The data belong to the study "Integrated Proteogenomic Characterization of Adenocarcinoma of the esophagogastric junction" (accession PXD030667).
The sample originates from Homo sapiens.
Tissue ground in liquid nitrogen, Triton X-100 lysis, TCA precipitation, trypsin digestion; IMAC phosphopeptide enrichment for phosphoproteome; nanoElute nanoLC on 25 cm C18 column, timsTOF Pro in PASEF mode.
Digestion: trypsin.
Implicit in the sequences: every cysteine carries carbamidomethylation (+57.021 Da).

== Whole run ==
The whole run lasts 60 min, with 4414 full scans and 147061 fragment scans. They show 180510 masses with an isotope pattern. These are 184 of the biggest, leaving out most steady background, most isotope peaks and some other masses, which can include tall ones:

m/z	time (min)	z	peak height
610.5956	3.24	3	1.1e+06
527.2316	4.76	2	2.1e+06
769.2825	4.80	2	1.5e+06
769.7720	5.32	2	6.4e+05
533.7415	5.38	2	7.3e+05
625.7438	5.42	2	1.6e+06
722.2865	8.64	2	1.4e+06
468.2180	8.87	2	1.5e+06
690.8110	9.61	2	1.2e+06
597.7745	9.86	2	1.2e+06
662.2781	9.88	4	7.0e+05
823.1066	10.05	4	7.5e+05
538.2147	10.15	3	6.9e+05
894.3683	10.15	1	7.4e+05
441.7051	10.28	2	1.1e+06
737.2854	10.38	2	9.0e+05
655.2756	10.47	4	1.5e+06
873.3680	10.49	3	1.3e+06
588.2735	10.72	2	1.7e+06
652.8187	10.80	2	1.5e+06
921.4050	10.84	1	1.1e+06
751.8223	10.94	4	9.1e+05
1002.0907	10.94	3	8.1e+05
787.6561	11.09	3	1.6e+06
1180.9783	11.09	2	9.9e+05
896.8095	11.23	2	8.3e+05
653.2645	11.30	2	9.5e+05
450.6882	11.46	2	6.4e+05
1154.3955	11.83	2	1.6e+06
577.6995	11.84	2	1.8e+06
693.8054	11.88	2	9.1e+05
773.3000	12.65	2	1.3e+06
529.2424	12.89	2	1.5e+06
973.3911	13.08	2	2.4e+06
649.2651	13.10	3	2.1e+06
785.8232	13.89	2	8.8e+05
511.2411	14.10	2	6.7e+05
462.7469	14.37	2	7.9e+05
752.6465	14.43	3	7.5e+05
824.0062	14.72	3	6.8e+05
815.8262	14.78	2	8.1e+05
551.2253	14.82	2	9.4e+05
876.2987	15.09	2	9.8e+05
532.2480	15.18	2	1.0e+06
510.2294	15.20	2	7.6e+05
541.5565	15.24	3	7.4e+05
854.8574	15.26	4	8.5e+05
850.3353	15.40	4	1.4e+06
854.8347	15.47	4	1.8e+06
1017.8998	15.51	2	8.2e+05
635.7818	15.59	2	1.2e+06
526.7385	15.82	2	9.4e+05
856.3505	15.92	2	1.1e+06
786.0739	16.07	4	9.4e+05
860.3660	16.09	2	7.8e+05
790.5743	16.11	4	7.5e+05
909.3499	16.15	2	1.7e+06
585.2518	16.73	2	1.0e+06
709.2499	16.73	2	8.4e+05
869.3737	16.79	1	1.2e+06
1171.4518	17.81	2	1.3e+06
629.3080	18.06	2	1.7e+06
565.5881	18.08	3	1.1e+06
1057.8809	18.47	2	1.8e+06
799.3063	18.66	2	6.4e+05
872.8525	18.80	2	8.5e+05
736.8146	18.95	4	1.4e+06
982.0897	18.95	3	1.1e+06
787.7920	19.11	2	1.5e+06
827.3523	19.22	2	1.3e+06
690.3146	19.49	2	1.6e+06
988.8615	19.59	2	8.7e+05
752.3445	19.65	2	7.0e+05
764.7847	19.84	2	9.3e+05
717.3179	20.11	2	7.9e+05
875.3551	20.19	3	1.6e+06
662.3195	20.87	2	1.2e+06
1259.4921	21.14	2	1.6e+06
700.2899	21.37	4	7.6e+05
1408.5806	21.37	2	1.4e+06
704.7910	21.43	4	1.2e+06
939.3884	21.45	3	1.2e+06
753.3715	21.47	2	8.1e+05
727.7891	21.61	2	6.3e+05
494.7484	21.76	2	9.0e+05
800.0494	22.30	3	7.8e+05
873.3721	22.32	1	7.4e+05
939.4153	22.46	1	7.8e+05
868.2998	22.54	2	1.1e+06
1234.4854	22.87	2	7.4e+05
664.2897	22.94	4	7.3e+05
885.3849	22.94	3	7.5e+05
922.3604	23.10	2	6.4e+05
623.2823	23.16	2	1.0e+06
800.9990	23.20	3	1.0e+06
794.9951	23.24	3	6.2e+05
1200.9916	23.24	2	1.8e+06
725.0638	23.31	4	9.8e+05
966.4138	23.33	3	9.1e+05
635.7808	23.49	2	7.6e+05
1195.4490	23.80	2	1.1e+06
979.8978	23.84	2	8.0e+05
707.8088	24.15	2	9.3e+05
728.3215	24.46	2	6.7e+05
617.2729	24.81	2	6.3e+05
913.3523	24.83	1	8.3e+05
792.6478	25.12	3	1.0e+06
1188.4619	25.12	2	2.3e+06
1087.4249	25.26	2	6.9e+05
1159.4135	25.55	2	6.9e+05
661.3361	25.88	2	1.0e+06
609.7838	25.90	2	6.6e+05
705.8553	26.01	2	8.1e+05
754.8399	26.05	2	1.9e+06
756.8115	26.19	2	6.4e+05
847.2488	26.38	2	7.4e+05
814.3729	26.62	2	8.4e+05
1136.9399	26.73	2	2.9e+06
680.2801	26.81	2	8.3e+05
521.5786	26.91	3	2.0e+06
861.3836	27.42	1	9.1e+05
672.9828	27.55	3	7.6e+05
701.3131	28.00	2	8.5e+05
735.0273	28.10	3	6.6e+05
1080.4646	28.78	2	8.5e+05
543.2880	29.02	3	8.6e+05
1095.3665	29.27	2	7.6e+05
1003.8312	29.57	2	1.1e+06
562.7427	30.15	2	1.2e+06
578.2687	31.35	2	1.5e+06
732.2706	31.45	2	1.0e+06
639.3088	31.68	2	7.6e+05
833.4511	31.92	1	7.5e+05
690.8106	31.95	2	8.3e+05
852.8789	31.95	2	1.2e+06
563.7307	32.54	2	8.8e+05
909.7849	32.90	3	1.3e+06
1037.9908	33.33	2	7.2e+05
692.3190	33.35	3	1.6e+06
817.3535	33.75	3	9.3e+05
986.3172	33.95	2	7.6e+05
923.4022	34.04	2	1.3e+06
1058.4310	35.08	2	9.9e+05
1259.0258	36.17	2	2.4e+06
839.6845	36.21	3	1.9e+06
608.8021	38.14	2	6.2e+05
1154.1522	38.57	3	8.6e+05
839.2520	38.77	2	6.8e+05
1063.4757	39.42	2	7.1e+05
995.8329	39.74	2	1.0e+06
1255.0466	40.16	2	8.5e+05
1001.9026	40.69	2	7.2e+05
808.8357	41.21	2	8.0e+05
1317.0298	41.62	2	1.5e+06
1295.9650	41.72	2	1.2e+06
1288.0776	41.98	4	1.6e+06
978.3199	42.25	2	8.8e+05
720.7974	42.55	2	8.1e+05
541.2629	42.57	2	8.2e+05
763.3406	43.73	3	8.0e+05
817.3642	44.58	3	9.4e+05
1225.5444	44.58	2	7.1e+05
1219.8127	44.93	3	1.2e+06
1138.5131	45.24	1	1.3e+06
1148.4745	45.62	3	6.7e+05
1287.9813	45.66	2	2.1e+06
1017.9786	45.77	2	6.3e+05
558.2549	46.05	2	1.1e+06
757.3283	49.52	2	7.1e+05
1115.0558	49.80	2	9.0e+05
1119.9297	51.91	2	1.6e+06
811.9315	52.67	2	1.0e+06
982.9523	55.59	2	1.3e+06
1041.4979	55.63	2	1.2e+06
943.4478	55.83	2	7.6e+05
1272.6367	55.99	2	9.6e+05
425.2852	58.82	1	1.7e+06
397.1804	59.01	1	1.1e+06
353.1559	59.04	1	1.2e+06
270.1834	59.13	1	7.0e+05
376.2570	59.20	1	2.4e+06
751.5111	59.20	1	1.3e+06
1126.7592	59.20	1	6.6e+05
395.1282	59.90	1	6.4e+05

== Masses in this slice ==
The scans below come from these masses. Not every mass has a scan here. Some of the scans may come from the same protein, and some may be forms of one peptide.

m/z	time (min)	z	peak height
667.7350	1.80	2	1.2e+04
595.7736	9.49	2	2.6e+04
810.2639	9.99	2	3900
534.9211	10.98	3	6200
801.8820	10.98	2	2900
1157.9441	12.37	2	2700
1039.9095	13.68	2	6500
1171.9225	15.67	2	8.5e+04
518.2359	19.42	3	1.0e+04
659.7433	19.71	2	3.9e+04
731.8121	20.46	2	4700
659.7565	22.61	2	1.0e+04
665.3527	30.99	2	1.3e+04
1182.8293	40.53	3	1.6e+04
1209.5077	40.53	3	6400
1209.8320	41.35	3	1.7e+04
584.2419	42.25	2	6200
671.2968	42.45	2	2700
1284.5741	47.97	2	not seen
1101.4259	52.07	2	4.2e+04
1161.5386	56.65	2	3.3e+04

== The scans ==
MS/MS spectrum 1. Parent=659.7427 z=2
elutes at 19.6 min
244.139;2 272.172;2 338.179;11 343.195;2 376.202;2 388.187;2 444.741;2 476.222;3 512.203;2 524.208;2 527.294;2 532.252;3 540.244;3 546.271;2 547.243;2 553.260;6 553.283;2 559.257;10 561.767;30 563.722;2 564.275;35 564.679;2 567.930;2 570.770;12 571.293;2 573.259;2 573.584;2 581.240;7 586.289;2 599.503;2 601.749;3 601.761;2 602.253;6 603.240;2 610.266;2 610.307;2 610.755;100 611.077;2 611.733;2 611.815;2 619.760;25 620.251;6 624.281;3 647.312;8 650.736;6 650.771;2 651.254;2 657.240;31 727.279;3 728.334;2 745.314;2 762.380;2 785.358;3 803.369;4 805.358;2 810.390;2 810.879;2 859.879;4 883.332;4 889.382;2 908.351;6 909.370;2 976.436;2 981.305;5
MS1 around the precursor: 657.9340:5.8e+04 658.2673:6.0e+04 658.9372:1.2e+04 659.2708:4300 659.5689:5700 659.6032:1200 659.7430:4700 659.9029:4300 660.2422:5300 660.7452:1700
ID: SRS(ph)YT(ph)PEYR
How sure: 80%
Next best: S(ph)RSYT(ph)PEYR [15%]
The doubt is over which residue is modified.
Matched peaks, assuming the first: y2 = 338.18, y4 = 564.28, y6 = 908.35, b2 = 244.14, b7 = 981.31, y4-NH3 = 547.24, y5-H3PO4 = 647.31, y5-H2O = 727.28, b4-H3PO4 = 476.22, b5-H3PO4 = 657.24, b7-H3PO4 = 883.33, precursor-H3PO4++ = 610.76, precursor-H2O++ = 650.74

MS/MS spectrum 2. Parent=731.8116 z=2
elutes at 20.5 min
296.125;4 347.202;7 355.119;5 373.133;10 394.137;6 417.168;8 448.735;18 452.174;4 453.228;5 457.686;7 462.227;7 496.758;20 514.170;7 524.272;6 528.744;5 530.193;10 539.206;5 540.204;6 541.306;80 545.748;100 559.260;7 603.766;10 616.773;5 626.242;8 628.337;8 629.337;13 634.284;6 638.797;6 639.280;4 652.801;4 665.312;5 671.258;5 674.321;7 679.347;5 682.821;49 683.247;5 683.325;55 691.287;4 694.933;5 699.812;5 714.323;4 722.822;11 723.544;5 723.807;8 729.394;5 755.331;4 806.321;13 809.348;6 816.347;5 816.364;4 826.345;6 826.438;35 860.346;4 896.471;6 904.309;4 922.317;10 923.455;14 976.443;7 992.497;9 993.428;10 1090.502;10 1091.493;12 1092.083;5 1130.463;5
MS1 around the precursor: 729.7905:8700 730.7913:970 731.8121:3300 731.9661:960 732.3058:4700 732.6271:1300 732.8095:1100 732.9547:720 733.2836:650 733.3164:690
ID: ADADPS(ph)PTSPPTAR
How sure: 99%
Matched peaks: y3 = 347.20, y5 = 541.31, y6 = 628.34, y7 = 729.39, y8 = 826.44, y9 = 993.43, y10 = 1090.50, y10++ = 545.75, b4 = 373.13, b9 = 922.32, y10-H3PO4++ = 496.76, b4-H2O = 355.12, b5-H2O = 452.17, b6-H3PO4 = 539.21, b9-H2O = 904.31, precursor-H3PO4++ = 682.82, precursor-H3PO4++ isotope = 683.33

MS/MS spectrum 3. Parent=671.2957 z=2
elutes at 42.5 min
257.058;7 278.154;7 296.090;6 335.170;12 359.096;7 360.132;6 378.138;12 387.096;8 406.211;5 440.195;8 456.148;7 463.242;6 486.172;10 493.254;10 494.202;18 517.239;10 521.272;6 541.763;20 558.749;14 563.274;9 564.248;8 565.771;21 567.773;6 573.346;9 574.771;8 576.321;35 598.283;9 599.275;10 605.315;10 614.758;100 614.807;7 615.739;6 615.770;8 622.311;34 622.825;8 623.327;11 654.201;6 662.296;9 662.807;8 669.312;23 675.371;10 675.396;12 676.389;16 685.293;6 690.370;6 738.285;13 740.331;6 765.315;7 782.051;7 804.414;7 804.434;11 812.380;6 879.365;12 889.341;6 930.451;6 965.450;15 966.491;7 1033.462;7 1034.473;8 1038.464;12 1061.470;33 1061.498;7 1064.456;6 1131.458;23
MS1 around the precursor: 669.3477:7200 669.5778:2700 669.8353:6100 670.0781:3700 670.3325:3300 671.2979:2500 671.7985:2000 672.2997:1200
ID: LPS(ph)CEVLGAGMK
How sure: 99%
Matched peaks: y2 = 278.15, y3 = 335.17, y4 = 406.21, y5 = 463.24, y6 = 576.32, y7 = 675.40, y8 = 804.43, y10 = 1131.46, y11++ = 614.76, b3 = 378.14, b7 = 879.37, b10 = 1064.46, y10-H3PO4 = 1033.46, y10-H3PO4++ = 517.24, y11-H3PO4++ = 565.77, b3-H2O = 360.13, b4-H3PO4 = 440.20, precursor-H3PO4++ = 622.31, precursor-H2O++ = 662.30, y10-H3PO4 isotope = 1034.47

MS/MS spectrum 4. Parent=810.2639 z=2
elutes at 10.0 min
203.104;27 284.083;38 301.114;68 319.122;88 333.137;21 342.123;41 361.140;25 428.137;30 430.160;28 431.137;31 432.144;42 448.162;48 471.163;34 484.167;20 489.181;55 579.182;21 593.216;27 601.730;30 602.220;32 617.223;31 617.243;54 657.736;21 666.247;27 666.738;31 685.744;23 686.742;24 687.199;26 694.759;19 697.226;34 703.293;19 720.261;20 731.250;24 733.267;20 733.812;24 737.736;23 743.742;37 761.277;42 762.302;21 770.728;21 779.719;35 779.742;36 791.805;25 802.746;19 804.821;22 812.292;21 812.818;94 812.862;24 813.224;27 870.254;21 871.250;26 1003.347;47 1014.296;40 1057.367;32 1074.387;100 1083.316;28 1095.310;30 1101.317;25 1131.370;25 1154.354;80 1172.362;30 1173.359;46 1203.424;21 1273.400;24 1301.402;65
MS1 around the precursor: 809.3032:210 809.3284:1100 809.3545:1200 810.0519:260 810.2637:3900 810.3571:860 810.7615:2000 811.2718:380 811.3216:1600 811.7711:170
ID: ETEEQDS(ph)DSAEQGD
How sure: 85%
Matched peaks: y3 = 319.12, y4 = 448.16, b4 = 489.18, b5 = 617.24, b8 = 1014.30, b9 = 1101.32, b10 = 1172.36, b11 = 1301.40, y3-H2O = 301.11, y4-H2O = 430.16, y4-NH3 = 431.14, y8-H2O = 870.25, y8-NH3 = 871.25, b3-H2O = 342.12, b4-H2O = 471.16, b9-H3PO4 = 1003.35, b9-H2O = 1083.32, b10-H3PO4 = 1074.39, b10-H2O = 1154.35, b11-H3PO4 = 1203.42, a2 = 203.10, a11 = 1273.40, precursor-H3PO4++ = 761.28

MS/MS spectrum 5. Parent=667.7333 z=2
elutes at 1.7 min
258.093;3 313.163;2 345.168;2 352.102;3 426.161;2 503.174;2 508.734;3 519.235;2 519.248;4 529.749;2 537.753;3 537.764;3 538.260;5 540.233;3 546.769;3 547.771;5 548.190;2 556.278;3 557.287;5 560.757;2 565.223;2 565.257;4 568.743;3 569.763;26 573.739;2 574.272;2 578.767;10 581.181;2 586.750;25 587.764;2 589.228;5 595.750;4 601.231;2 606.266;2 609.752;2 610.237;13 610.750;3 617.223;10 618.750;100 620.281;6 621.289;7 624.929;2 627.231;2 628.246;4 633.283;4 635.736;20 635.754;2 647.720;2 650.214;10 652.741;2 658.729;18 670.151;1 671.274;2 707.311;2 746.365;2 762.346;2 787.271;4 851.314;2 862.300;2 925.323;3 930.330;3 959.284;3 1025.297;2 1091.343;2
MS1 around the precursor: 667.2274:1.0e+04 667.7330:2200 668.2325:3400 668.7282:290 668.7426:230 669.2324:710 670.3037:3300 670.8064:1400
ID: SRS(ph)HS(ph)PM(ox)SNR
How sure: 75%
Next best: S(ph)RSHS(ph)PM(ox)SNR [20%]
The doubt is over which residue is modified.
Matched peaks, assuming the first: y5 = 620.28, y6 = 787.27, y8 = 1091.34, b4 = 548.19, b7 = 959.28, b3-H3PO4 = 313.16, b5-H3PO4 = 617.22, precursor-H3PO4++ = 618.75, precursor-CH4SO++ = 635.74, precursor-H2O++ = 658.73

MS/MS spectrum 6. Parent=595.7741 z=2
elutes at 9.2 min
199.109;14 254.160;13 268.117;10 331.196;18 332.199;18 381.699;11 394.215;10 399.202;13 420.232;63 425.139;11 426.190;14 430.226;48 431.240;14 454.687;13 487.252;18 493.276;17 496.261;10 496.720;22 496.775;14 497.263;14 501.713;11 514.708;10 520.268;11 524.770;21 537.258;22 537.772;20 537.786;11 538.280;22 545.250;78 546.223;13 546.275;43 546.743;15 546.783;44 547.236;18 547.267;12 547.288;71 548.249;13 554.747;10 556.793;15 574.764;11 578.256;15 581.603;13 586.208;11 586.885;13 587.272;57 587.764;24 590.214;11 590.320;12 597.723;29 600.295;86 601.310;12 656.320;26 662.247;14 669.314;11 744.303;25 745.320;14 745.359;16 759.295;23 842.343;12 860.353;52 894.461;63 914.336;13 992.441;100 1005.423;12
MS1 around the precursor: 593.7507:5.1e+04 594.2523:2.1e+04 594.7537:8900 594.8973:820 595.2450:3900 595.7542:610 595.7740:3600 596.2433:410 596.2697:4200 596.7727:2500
ID: TPPKS(ph)PGDPSK
How sure: 99%
Matched peaks: y3 = 331.20, y6 = 600.30, y9 = 992.44, y9++ = 496.72, y10++ = 545.25, b2 = 199.11, b7 = 745.32, b8 = 860.35, y7-H3PO4 = 669.31, y9-H3PO4 = 894.46, y10-H3PO4++ = 496.26, b5-H3PO4 = 493.28, b6-H3PO4 = 590.32, b8-H2O = 842.34, precursor-H3PO4++ = 546.78

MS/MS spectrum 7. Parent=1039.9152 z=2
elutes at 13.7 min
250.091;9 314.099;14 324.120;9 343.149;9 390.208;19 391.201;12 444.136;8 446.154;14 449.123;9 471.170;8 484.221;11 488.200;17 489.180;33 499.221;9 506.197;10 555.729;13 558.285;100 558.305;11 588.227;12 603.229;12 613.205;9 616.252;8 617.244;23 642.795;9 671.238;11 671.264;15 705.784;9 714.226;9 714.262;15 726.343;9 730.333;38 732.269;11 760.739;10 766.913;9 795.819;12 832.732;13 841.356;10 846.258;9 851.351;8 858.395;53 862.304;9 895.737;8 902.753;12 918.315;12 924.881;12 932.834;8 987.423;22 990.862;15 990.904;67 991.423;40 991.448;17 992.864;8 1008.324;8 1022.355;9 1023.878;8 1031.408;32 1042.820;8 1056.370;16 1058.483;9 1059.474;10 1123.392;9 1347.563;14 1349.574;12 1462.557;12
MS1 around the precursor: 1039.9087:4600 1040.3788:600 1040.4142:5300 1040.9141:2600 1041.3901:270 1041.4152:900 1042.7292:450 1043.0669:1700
ID: ETEEQDSDSAEQGDPAGEGK
How sure: 90%
Matched peaks: y6 = 558.29, y8 = 730.33, y9 = 858.40, y10 = 987.42, y11 = 1058.48, y14 = 1347.56, y16++ = 795.82, y18++ = 924.88, b4 = 489.18, b5 = 617.24, b6 = 732.27, y9-NH3 = 841.36, y17-H2O++ = 851.35, b4-H2O = 471.17, b6-H2O = 714.26, precursor-NH3++ = 1031.41, internal-QDSD = 446.15, internal-TEEQ = 488.20

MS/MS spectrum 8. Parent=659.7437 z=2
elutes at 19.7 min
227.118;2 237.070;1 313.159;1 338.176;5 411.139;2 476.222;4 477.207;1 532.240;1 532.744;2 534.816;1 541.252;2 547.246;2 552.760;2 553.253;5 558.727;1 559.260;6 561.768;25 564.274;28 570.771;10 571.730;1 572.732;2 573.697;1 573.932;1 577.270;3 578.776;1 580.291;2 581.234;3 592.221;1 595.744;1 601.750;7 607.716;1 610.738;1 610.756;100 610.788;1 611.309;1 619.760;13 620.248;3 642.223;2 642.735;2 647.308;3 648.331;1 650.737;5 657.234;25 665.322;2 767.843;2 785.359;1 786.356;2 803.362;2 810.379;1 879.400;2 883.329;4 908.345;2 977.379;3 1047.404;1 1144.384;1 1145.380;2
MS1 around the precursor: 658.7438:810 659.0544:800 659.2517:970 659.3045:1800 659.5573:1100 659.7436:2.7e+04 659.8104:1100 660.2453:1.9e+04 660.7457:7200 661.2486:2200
ID: SRS(ph)YT(ph)PEYR
How sure: 85%
Next best: S(ph)RSYT(ph)PEYR [15%]
The doubt is over which residue is modified.
Matched peaks, assuming the first: y2 = 338.18, y4 = 564.27, y6 = 908.35, b3 = 411.14, b8 = 1144.38, y4-NH3 = 547.25, y5-H3PO4 = 647.31, y6-H3PO4 = 810.38, y7-H3PO4 = 977.38, y8-NH3++ = 607.72, b2-NH3 = 227.12, b3-H3PO4 = 313.16, b4-H3PO4 = 476.22, b5-H3PO4 = 657.23, b7-H3PO4 = 883.33, precursor-H3PO4++ = 610.76, precursor-H2O++ = 650.74, b8 isotope = 1145.38

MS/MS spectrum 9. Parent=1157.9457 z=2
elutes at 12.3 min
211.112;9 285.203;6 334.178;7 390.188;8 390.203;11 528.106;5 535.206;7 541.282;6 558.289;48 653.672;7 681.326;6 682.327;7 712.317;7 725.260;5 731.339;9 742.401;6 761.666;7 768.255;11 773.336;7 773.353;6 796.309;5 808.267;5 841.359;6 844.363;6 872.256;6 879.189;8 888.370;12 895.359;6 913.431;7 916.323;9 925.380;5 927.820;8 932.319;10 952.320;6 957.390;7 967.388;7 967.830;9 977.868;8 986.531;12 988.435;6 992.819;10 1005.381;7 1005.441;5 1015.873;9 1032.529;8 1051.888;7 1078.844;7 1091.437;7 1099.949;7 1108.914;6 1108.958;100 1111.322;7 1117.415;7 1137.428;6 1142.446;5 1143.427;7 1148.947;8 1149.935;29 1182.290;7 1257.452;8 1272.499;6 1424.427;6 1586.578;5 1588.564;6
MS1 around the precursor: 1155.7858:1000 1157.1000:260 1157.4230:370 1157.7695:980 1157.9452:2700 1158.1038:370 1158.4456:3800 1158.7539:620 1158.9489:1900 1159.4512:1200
ID: RETEEQDS(ph)DSAEQGDPAGEGK
How sure: 50%
Next best: RETEEQDSDS(ph)AEQGDPAGEGK [10%]
The doubt is over which residue is modified.
Matched peaks, assuming the first: y4 = 390.20, y6 = 558.29, b6 = 773.34, b7 = 888.37, b10 = 1257.45, b16++ = 927.82, y8-H2O = 712.32, y9-NH3 = 841.36, b8-H3PO4 = 957.39, precursor-H3PO4++ = 1108.96, precursor-H2O++ = 1148.95

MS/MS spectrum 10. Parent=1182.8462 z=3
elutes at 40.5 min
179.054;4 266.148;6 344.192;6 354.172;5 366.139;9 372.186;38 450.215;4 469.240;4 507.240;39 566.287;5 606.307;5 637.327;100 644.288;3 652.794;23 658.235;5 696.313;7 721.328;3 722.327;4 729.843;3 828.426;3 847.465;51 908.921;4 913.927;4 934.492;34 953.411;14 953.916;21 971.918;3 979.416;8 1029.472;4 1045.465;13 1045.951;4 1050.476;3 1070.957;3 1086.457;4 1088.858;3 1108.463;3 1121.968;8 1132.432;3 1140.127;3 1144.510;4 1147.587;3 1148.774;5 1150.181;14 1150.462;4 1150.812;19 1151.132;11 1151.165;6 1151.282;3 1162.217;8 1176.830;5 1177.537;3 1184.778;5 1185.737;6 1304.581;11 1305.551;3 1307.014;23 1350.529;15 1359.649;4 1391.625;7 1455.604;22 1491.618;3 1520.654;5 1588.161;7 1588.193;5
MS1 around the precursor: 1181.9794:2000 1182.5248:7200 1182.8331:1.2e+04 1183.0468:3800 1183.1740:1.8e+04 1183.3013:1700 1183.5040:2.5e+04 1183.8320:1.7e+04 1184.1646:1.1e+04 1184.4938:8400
ID: ATAQPPAPLSPDSGS(ph)PSPDSGSASPVEEEDVGSSEK
How sure: 60%
Next best: ATAQPPAPLSPDS(ph)GSPSPDSGSASPVEEEDVGSSEK [20%]; ATAQPPAPLSPDSGSPS(ph)PDSGSASPVEEEDVGSSEK [5%]
The doubt is over which residue is modified.
Matched peaks, assuming the first: y4 = 450.22, y5 = 507.24, y6 = 606.31, y7 = 721.33, y9 = 979.42, y10 = 1108.46, y12 = 1304.58, y12++ = 652.79, y13 = 1391.63, y13++ = 696.31, y19++ = 953.41, y21++ = 1045.47, y26++ = 1307.01, y27++ = 1350.53, y29++ = 1455.60, y32++ = 1588.19, b4 = 372.19, b5 = 469.24, b6 = 566.29, b7 = 637.33, b9 = 847.47, b10 = 934.49, y12-NH3++ = 644.29, b4-H2O = 354.17, b15-H3PO4 = 1359.65, a4 = 344.19, precursor-H3PO4+++ = 1150.18, precursor-H2O+++ = 1176.83, internal-PPA = 266.15, y19++ isotope = 953.92

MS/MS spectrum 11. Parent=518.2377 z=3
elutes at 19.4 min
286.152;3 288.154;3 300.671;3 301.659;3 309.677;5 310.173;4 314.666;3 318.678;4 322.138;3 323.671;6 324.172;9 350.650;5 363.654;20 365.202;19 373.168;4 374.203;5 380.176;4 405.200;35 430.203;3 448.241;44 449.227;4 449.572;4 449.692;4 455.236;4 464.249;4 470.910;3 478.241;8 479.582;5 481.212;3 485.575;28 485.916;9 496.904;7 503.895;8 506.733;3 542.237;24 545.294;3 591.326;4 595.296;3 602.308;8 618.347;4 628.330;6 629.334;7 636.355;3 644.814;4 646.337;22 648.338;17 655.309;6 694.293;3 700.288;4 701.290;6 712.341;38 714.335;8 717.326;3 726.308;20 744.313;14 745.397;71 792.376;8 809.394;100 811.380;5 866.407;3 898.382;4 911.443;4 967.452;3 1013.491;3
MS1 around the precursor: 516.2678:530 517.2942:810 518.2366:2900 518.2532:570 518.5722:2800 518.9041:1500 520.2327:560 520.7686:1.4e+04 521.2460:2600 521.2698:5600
ID: RAHT(ph)PTPGIYM(ox)GR
How sure: 99%
Matched peaks: y4 = 542.24, y6 = 712.34, y7 = 809.39, y7++ = 405.20, b3 = 365.20, b5++ = 322.14, b6 = 744.31, b8 = 898.38, b8++ = 449.69, y4-CH4SO = 478.24, y6-CH4SO = 648.34, y7-CH4SO = 745.40, b4-H3PO4 = 448.24, b5-H3PO4 = 545.29, b6-H3PO4 = 646.34, b6-H2O = 726.31, b6-H3PO4++ = 323.67, b6-H2O++ = 363.65, precursor-H3PO4+++ = 485.58, precursor-CH4SO+++ = 496.90, internal-GIYM(ox) = 481.21

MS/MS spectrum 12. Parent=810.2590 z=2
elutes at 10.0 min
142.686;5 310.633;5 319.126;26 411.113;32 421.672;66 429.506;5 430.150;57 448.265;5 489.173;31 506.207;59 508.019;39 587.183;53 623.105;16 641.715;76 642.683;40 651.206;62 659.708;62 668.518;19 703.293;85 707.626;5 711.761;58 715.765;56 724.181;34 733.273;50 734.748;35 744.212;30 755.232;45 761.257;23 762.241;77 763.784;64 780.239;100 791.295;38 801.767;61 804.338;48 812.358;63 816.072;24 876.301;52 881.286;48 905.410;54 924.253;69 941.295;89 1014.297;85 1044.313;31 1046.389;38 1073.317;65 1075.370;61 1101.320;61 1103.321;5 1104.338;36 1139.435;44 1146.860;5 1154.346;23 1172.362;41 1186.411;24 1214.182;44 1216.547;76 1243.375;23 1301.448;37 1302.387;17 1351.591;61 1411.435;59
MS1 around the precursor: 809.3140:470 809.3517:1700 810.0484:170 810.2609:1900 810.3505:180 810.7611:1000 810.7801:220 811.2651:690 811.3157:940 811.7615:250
ID: ETEEQDS(ph)DSAEQGD
How sure: 30%
Next best: ETEEQDSDS(ph)AEQGD [20%]
The doubt is over which residue is modified.
Matched peaks, assuming the first: y3 = 319.13, b4 = 489.17, b8 = 1014.30, b9 = 1101.32, b10 = 1172.36, y4-H2O = 430.15, y11-NH3 = 1243.38, b10-H2O = 1154.35, b12-H2O = 1411.44, precursor-NH3++ = 801.77

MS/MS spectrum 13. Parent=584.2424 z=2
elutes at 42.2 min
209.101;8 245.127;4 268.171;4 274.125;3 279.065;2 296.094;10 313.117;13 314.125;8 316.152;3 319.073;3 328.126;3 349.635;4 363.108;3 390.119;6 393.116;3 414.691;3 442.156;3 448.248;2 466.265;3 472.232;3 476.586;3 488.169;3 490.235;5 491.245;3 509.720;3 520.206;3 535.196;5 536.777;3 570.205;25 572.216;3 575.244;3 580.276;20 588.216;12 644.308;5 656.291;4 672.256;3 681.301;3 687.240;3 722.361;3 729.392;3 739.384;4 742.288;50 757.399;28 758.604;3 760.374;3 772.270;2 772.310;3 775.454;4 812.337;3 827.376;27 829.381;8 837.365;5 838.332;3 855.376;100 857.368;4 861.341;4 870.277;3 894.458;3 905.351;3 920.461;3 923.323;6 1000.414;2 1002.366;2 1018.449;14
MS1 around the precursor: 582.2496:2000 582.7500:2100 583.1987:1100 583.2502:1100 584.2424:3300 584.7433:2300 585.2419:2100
ID: AHT(ph)PTPGIYM
How sure: 98%
Matched peaks: y2 = 313.12, y5 = 580.28, b2 = 209.10, b3 = 390.12, b5 = 588.22, b7 = 742.29, b8 = 855.38, b9 = 1018.45, b9++ = 509.72, y7-H2O = 760.37, b5-H3PO4 = 490.24, b5-H2O = 570.21, b7-H3PO4 = 644.31, b8-H3PO4 = 757.40, b8-H2O = 837.37, b9-H3PO4 = 920.46, b9-H2O = 1000.41, a8 = 827.38, precursor-H2O++ = 575.24, internal-PTPGI = 466.27

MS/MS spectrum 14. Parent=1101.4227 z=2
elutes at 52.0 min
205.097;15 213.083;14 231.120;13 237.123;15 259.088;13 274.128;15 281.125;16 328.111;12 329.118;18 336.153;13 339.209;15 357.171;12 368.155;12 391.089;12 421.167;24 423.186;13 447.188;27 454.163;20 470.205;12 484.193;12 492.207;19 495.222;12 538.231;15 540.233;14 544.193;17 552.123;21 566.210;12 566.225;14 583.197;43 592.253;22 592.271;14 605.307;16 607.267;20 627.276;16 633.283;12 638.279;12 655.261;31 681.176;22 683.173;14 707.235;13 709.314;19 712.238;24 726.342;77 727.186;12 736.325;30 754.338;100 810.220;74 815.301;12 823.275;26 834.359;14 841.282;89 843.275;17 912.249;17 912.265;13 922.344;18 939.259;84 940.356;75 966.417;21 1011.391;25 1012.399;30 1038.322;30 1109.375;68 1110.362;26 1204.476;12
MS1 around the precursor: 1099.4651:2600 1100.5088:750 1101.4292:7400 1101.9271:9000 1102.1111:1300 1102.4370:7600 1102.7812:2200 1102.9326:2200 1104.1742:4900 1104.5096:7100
ID: YFGTDAVPDGS(ph)DEEEVAYTG
How sure: 85%
Matched peaks: y9 = 1012.40, b3 = 368.16, b6 = 655.26, b7 = 754.34, b9 = 966.42, b5-H2O = 566.23, b7-H2O = 736.33, a7 = 726.34

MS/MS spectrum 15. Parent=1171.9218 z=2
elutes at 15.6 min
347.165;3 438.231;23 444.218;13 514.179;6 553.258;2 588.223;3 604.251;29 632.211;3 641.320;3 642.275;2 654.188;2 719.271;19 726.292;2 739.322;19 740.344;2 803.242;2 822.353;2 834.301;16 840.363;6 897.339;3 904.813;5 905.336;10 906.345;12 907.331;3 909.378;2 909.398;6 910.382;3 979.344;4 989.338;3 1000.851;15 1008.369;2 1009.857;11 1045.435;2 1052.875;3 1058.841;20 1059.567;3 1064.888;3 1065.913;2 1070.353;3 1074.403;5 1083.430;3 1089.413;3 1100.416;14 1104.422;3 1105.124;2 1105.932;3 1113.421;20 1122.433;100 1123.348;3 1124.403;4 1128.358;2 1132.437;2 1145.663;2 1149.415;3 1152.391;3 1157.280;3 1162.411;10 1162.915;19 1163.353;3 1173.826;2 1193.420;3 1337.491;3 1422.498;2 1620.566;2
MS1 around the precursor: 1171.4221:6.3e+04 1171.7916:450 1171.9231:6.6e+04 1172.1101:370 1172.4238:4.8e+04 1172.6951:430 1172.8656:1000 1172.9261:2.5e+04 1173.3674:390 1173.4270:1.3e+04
ID: unassigned

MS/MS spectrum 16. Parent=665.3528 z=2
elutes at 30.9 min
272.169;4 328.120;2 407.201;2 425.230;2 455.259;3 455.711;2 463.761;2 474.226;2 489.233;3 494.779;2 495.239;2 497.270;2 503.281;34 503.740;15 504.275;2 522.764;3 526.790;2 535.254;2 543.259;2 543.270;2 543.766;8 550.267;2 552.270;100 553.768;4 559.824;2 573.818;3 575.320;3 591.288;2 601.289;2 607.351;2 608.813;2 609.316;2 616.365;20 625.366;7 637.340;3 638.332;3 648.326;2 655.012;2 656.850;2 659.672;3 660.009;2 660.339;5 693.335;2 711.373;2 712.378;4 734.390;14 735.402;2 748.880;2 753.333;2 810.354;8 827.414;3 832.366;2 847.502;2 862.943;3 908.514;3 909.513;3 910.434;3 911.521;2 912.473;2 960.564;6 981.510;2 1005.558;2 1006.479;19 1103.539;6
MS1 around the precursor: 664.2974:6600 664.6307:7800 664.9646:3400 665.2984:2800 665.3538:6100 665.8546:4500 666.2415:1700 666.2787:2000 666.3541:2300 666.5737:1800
ID: LLPPVGTGRS(ph)PR
How sure: 95%
Matched peaks: y2 = 272.17, y6 = 753.33, y7 = 810.35, y9 = 1006.48, y9++ = 503.74, y10 = 1103.54, y10++ = 552.27, y11++ = 608.81, y7-H3PO4 = 712.38, y9-H3PO4 = 908.51, y9-NH3++ = 495.24, y10-H3PO4 = 1005.56, y10-H3PO4++ = 503.28, y10-H2O++ = 543.27, y10-NH3++ = 543.77, y11-H3PO4++ = 559.82, b10-H3PO4 = 960.56, precursor-H3PO4++ = 616.37, precursor-NH3++ = 656.85, y11++ isotope = 609.32, y9-H3PO4 isotope = 909.51

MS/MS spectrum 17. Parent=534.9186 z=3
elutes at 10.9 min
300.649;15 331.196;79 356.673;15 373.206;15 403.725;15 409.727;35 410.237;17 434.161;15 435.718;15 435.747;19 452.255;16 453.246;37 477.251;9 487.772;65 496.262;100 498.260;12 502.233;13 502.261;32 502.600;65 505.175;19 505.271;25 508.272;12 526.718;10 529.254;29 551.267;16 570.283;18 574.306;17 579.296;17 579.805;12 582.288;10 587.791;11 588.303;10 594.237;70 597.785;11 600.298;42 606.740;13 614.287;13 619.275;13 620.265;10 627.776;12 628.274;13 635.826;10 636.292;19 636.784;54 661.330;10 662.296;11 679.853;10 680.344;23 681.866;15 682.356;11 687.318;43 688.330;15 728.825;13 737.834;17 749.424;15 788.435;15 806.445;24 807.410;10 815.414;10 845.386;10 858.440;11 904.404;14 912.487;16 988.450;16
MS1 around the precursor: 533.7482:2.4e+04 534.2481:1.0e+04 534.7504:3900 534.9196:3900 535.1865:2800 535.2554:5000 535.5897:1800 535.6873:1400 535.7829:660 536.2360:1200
ID: AANRT(ph)PPKSPGDPSK
How sure: 99%
Matched peaks: y3 = 331.20, y6 = 600.30, y6++ = 300.65, y7 = 687.32, y8 = 815.41, y9 = 912.49, y10++ = 505.27, b5 = 594.24, b9++ = 502.23, b12++ = 636.78, b14++ = 728.83, y6-H2O = 582.29, y13-H3PO4++ = 681.87, b5-H3PO4 = 496.26, b8-H3PO4++ = 409.73, b9-H3PO4++ = 453.25, b11-H2O++ = 570.28, b12-H3PO4++ = 587.79, b12-H2O++ = 627.78, b12-NH3++ = 628.27, b14-H3PO4++ = 679.85, precursor-H3PO4+++ = 502.26, precursor-NH3+++ = 529.25, internal-PPKS = 410.24

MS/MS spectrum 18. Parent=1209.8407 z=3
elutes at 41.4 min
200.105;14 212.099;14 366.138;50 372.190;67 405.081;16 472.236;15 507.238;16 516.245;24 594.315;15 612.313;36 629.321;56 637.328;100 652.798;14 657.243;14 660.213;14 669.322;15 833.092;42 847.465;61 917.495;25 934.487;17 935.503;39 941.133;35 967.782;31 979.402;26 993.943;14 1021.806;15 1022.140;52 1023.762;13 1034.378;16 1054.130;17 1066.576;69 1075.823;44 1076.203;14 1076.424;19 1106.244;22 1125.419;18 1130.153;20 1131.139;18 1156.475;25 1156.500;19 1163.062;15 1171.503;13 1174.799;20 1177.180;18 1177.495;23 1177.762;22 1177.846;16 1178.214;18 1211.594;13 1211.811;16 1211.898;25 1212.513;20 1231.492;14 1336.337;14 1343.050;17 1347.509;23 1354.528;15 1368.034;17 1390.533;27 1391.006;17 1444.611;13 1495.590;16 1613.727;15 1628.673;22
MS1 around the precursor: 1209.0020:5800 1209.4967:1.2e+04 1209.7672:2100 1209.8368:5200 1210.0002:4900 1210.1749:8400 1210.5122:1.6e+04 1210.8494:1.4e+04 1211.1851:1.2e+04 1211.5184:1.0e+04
ID: ATAQPPAPLSPDSGSPS(ph)PDSGSAS(ph)PVEEEDVGSSEK via the M+1 peak
How sure: 30%
Next best: ATAQPPAPLSPDSGSPSPDSGS(ph)AS(ph)PVEEEDVGSSEK via the M+1 peak [10%]; ATAQPPAPLSPDSGSPSPDS(ph)GSAS(ph)PVEEEDVGSSEK via the M+1 peak [5%]; ATAQPPAPLSPDSGSPS(ph)PDSGS(ph)ASPVEEEDVGSSEK via the M+1 peak [5%]
The doubt is over which residue is modified.
Matched peaks, assuming the first: y5 = 507.24, y9 = 979.40, y12++ = 652.80, y21++ = 1125.42, y27++ = 1390.53, y29++ = 1495.59, b4 = 372.19, b7 = 637.33, b9 = 847.47, b10 = 934.49, y21-H3PO4++ = 1076.42

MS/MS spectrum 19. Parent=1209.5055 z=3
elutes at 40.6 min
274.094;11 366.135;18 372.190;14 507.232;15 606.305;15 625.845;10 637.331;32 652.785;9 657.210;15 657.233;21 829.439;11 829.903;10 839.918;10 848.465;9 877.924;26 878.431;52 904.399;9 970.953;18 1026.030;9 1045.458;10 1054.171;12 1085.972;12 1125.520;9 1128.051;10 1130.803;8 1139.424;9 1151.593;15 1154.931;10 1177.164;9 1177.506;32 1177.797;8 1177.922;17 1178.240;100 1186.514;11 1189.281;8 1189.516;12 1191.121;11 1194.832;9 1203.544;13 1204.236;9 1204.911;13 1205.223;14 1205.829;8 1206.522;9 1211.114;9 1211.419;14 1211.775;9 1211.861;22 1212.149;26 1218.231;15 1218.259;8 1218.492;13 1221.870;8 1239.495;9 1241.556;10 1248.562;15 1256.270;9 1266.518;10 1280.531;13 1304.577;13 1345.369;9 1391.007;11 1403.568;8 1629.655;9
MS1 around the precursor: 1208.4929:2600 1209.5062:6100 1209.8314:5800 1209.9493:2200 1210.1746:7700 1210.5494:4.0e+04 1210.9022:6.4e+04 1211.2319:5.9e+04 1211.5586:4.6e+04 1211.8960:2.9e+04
ID: ATAQPPAPLS(ph)PDSGS(ph)PSPDSGSASPVEEEDVGSSEK
How sure: 15%
Next best: ATAQPPAPLSPDSGS(ph)PSPDSGSAS(ph)PVEEEDVGSSEK [5%]; ATAQPPAPLS(ph)PDSGSPSPDSGSAS(ph)PVEEEDVGSSEK [5%]; ATAQPPAPLSPDSGSPS(ph)PDSGSAS(ph)PVEEEDVGSSEK [5%]
The doubt is over which residue is modified.
Matched peaks, assuming the first: y5 = 507.23, y6 = 606.31, y12 = 1304.58, y12++ = 652.79, y21++ = 1045.46, b4 = 372.19, b7 = 637.33, y11-H2O = 1189.52, b9-H2O = 829.44

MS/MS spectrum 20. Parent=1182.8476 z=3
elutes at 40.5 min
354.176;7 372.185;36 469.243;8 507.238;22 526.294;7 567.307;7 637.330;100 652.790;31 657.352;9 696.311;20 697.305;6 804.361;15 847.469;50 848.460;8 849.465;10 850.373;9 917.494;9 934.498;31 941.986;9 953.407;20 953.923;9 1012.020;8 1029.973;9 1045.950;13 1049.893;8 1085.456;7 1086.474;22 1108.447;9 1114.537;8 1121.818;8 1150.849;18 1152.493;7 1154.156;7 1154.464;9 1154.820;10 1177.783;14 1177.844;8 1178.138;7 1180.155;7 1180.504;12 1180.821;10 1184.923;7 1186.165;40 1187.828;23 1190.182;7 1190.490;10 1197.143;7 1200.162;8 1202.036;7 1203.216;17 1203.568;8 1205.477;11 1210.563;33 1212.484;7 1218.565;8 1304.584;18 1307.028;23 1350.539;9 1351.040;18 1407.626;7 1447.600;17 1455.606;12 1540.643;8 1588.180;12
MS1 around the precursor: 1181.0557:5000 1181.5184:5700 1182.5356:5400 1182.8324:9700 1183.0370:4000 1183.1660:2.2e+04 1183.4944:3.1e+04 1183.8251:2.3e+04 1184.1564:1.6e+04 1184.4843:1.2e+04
ID: ATAQPPAPLSPDSGSPS(ph)PDSGSASPVEEEDVGSSEK
How sure: 40%
Next best: ATAQPPAPLSPDSGS(ph)PSPDSGSASPVEEEDVGSSEK [35%]; ATAQPPAPLSPDS(ph)GSPSPDSGSASPVEEEDVGSSEK [5%]
The doubt is over which residue is modified.
Matched peaks, assuming the first: y5 = 507.24, y8 = 850.37, y10 = 1108.45, y12 = 1304.58, y12++ = 652.79, y13++ = 696.31, y19++ = 953.41, y21++ = 1085.46, y26++ = 1307.03, y27++ = 1350.54, y29++ = 1455.61, y32++ = 1588.18, b4 = 372.19, b5 = 469.24, b7 = 637.33, b9 = 847.47, b10 = 934.50, y11-NH3 = 1190.49, b4-H2O = 354.18, y27++ isotope = 1351.04

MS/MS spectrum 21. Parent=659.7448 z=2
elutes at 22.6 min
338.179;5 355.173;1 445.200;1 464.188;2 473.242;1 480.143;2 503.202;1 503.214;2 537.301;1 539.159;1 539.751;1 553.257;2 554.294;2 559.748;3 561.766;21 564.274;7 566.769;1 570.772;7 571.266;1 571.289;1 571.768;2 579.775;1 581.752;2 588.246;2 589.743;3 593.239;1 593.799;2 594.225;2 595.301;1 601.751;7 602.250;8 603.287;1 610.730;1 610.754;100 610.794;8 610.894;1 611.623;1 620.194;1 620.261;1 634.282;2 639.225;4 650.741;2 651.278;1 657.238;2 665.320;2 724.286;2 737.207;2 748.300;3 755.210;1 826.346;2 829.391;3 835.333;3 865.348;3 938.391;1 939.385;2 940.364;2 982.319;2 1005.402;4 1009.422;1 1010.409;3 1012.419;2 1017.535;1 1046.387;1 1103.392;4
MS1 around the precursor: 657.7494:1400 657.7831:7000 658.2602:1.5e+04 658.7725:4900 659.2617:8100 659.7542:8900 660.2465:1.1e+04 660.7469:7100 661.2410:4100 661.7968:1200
ID: S(ph)RS(ph)YTPEYR
How sure: 50%
Next best: S(ph)RSY(ph)TPEYR [20%]; SRS(ph)Y(ph)TPEYR [15%]
The doubt is over which residue is modified.
Matched peaks, assuming the first: y2 = 338.18, y4 = 564.27, y5 = 665.32, b5 = 755.21, b5-H3PO4 = 657.24, b5-H2O = 737.21, b8-H3PO4 = 1046.39, precursor-H3PO4++ = 610.75, precursor-H2O++ = 650.74

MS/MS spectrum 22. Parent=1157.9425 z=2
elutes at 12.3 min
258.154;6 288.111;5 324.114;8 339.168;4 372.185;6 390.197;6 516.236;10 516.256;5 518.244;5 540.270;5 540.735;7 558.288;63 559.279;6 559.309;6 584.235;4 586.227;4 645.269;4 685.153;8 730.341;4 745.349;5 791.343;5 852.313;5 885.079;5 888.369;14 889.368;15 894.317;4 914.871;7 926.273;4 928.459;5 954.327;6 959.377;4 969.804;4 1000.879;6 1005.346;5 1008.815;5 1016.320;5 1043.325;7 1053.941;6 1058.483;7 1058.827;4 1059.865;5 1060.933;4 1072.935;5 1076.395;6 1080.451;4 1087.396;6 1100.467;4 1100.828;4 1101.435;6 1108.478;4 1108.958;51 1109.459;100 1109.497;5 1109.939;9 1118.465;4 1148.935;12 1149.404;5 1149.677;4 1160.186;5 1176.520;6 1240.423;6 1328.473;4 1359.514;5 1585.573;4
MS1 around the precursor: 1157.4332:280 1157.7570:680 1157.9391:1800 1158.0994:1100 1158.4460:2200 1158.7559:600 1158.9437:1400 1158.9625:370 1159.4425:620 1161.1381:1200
Relative to scan 7, the neutral mass is about 236.05 Da heavier. Recurring here: scan 7's y6, y8 and y11.
ID: RETEEQDS(ph)DSAEQGDPAGEGK
How sure: 65%
Next best: RETEEQDSDS(ph)AEQGDPAGEGK [20%]
The doubt is over which residue is modified.
Matched peaks, assuming the first: y4 = 390.20, y6 = 558.29, y8 = 730.34, y11 = 1058.48, b4 = 516.24, b7 = 888.37, b11 = 1328.47, b13 = 1585.57, y4-H2O = 372.19, y6-H2O = 540.27, b10-NH3 = 1240.42, b12-H3PO4 = 1359.51, b20-NH3++ = 1076.40, a2 = 258.15, precursor-H3PO4++ = 1108.96, precursor-H2O++ = 1148.94, b7 isotope = 889.37, precursor-H3PO4++ isotope = 1109.46

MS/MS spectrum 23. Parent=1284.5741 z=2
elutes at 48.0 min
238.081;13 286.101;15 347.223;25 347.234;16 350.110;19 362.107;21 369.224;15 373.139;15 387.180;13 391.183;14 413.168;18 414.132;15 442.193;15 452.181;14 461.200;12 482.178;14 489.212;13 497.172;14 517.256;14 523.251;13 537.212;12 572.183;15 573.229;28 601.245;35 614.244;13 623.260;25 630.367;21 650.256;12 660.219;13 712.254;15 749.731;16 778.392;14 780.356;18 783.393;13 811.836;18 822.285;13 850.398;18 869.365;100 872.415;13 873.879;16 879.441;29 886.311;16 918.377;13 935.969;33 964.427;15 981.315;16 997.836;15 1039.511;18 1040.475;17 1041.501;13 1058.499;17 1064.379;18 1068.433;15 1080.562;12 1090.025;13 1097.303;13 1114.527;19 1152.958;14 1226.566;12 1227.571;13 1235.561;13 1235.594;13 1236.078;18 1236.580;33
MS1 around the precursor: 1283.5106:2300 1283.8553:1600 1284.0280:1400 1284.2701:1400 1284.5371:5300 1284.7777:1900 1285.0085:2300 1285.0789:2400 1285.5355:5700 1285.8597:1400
ID: GEADDLKS(ph)EGPYFSLTSTEQSVK
How sure: 30%
Next best: GEADDLKSEGPYFS(ph)LTSTEQSVK [20%]; GEADDLKSEGPY(ph)FSLTSTEQSVK [10%]
The doubt is over which residue is modified.
Matched peaks, assuming the first: y7 = 778.39, y8 = 879.44, b4 = 373.14, b6 = 601.25, b10-H2O = 1064.38, b21-H2O++ = 1152.96, precursor-H3PO4++ = 1235.59

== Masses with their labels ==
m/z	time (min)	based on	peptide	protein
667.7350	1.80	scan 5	SRS(ph)HS(ph)PM(ox)SNR (site uncertain)	TRA2A
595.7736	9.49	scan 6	TPPKS(ph)PGDPSK	TPPP
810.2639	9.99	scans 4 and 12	ETEEQDS(ph)DSAEQGD	TRIM16
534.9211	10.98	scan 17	AANRT(ph)PPKSPGDPSK	TPPP
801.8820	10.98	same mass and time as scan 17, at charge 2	AANRT(ph)PPKSPGDPSK	TPPP
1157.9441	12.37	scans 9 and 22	RETEEQDS(ph)DSAEQGDPAGEGK (site uncertain)	TRIM16
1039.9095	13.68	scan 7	ETEEQDSDSAEQGDPAGEGK	TRIM16
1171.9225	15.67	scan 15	unassigned	-
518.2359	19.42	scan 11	RAHT(ph)PTPGIYM(ox)GR	TRA2A
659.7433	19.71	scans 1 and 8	SRS(ph)YT(ph)PEYR (site uncertain)	TRA2A
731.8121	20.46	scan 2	ADADPS(ph)PTSPPTAR	UCKL1
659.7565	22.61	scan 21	S(ph)RS(ph)YTPEYR (site uncertain)	TRA2A
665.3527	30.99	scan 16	LLPPVGTGRS(ph)PR	UCKL1
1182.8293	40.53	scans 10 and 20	ATAQPPAPLSPDSGS(ph)PSPDSGSASPVEEEDVGSSEK (site uncertain)	TRIM16
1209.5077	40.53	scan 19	ATAQPPAPLS(ph)PDSGS(ph)PSPDSGSASPVEEEDVGSSEK (only a guess)	TRIM16, if the peptide is right
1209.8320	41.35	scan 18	ATAQPPAPLSPDSGSPS(ph)PDSGSAS(ph)PVEEEDVGSSEK via the M+1 peak (only a guess)	TRIM16, if the peptide is right
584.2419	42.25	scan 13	AHT(ph)PTPGIYM	TRA2A
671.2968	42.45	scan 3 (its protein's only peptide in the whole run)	LPS(ph)CEVLGAGMK	FNIP2 (rests on one peptide)
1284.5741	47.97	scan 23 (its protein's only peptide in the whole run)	GEADDLKS(ph)EGPYFSLTSTEQSVK (only a guess)	NID2, if the peptide is right (rests on one peptide)
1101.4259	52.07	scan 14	YFGTDAVPDGS(ph)DEEEVAYTG	UCKL1
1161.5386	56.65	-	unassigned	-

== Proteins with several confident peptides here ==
- Scans 1, 5, 8, 11, 13 and 21: 4 peptides of Transformer-2 protein homolog alpha (TRA2A, Q13595). These scans cover residues 84-92, 96-105 and 199-211 of its 282 residues.
- Scans 2, 14 and 16: 3 peptides of Uridine-cytidine kinase-like 1 (UCKL1, Q9NWZ5). These scans cover residues 8-21, 47-58 and 529-548 of its 548 residues.
- Scans 4, 7, 10, 20 and 22: 4 peptides of Tripartite motif-containing protein 16 (TRIM16, O95361). These scans cover residues 15-50 and 53-73 of its 564 residues. Scans 9, 12, 18 and 19 may belong here too.
- Scans 6 and 17: 2 peptides of Tubulin polymerization-promoting protein (TPPP, O94811). These scans cover residues 10-24 of its 219 residues.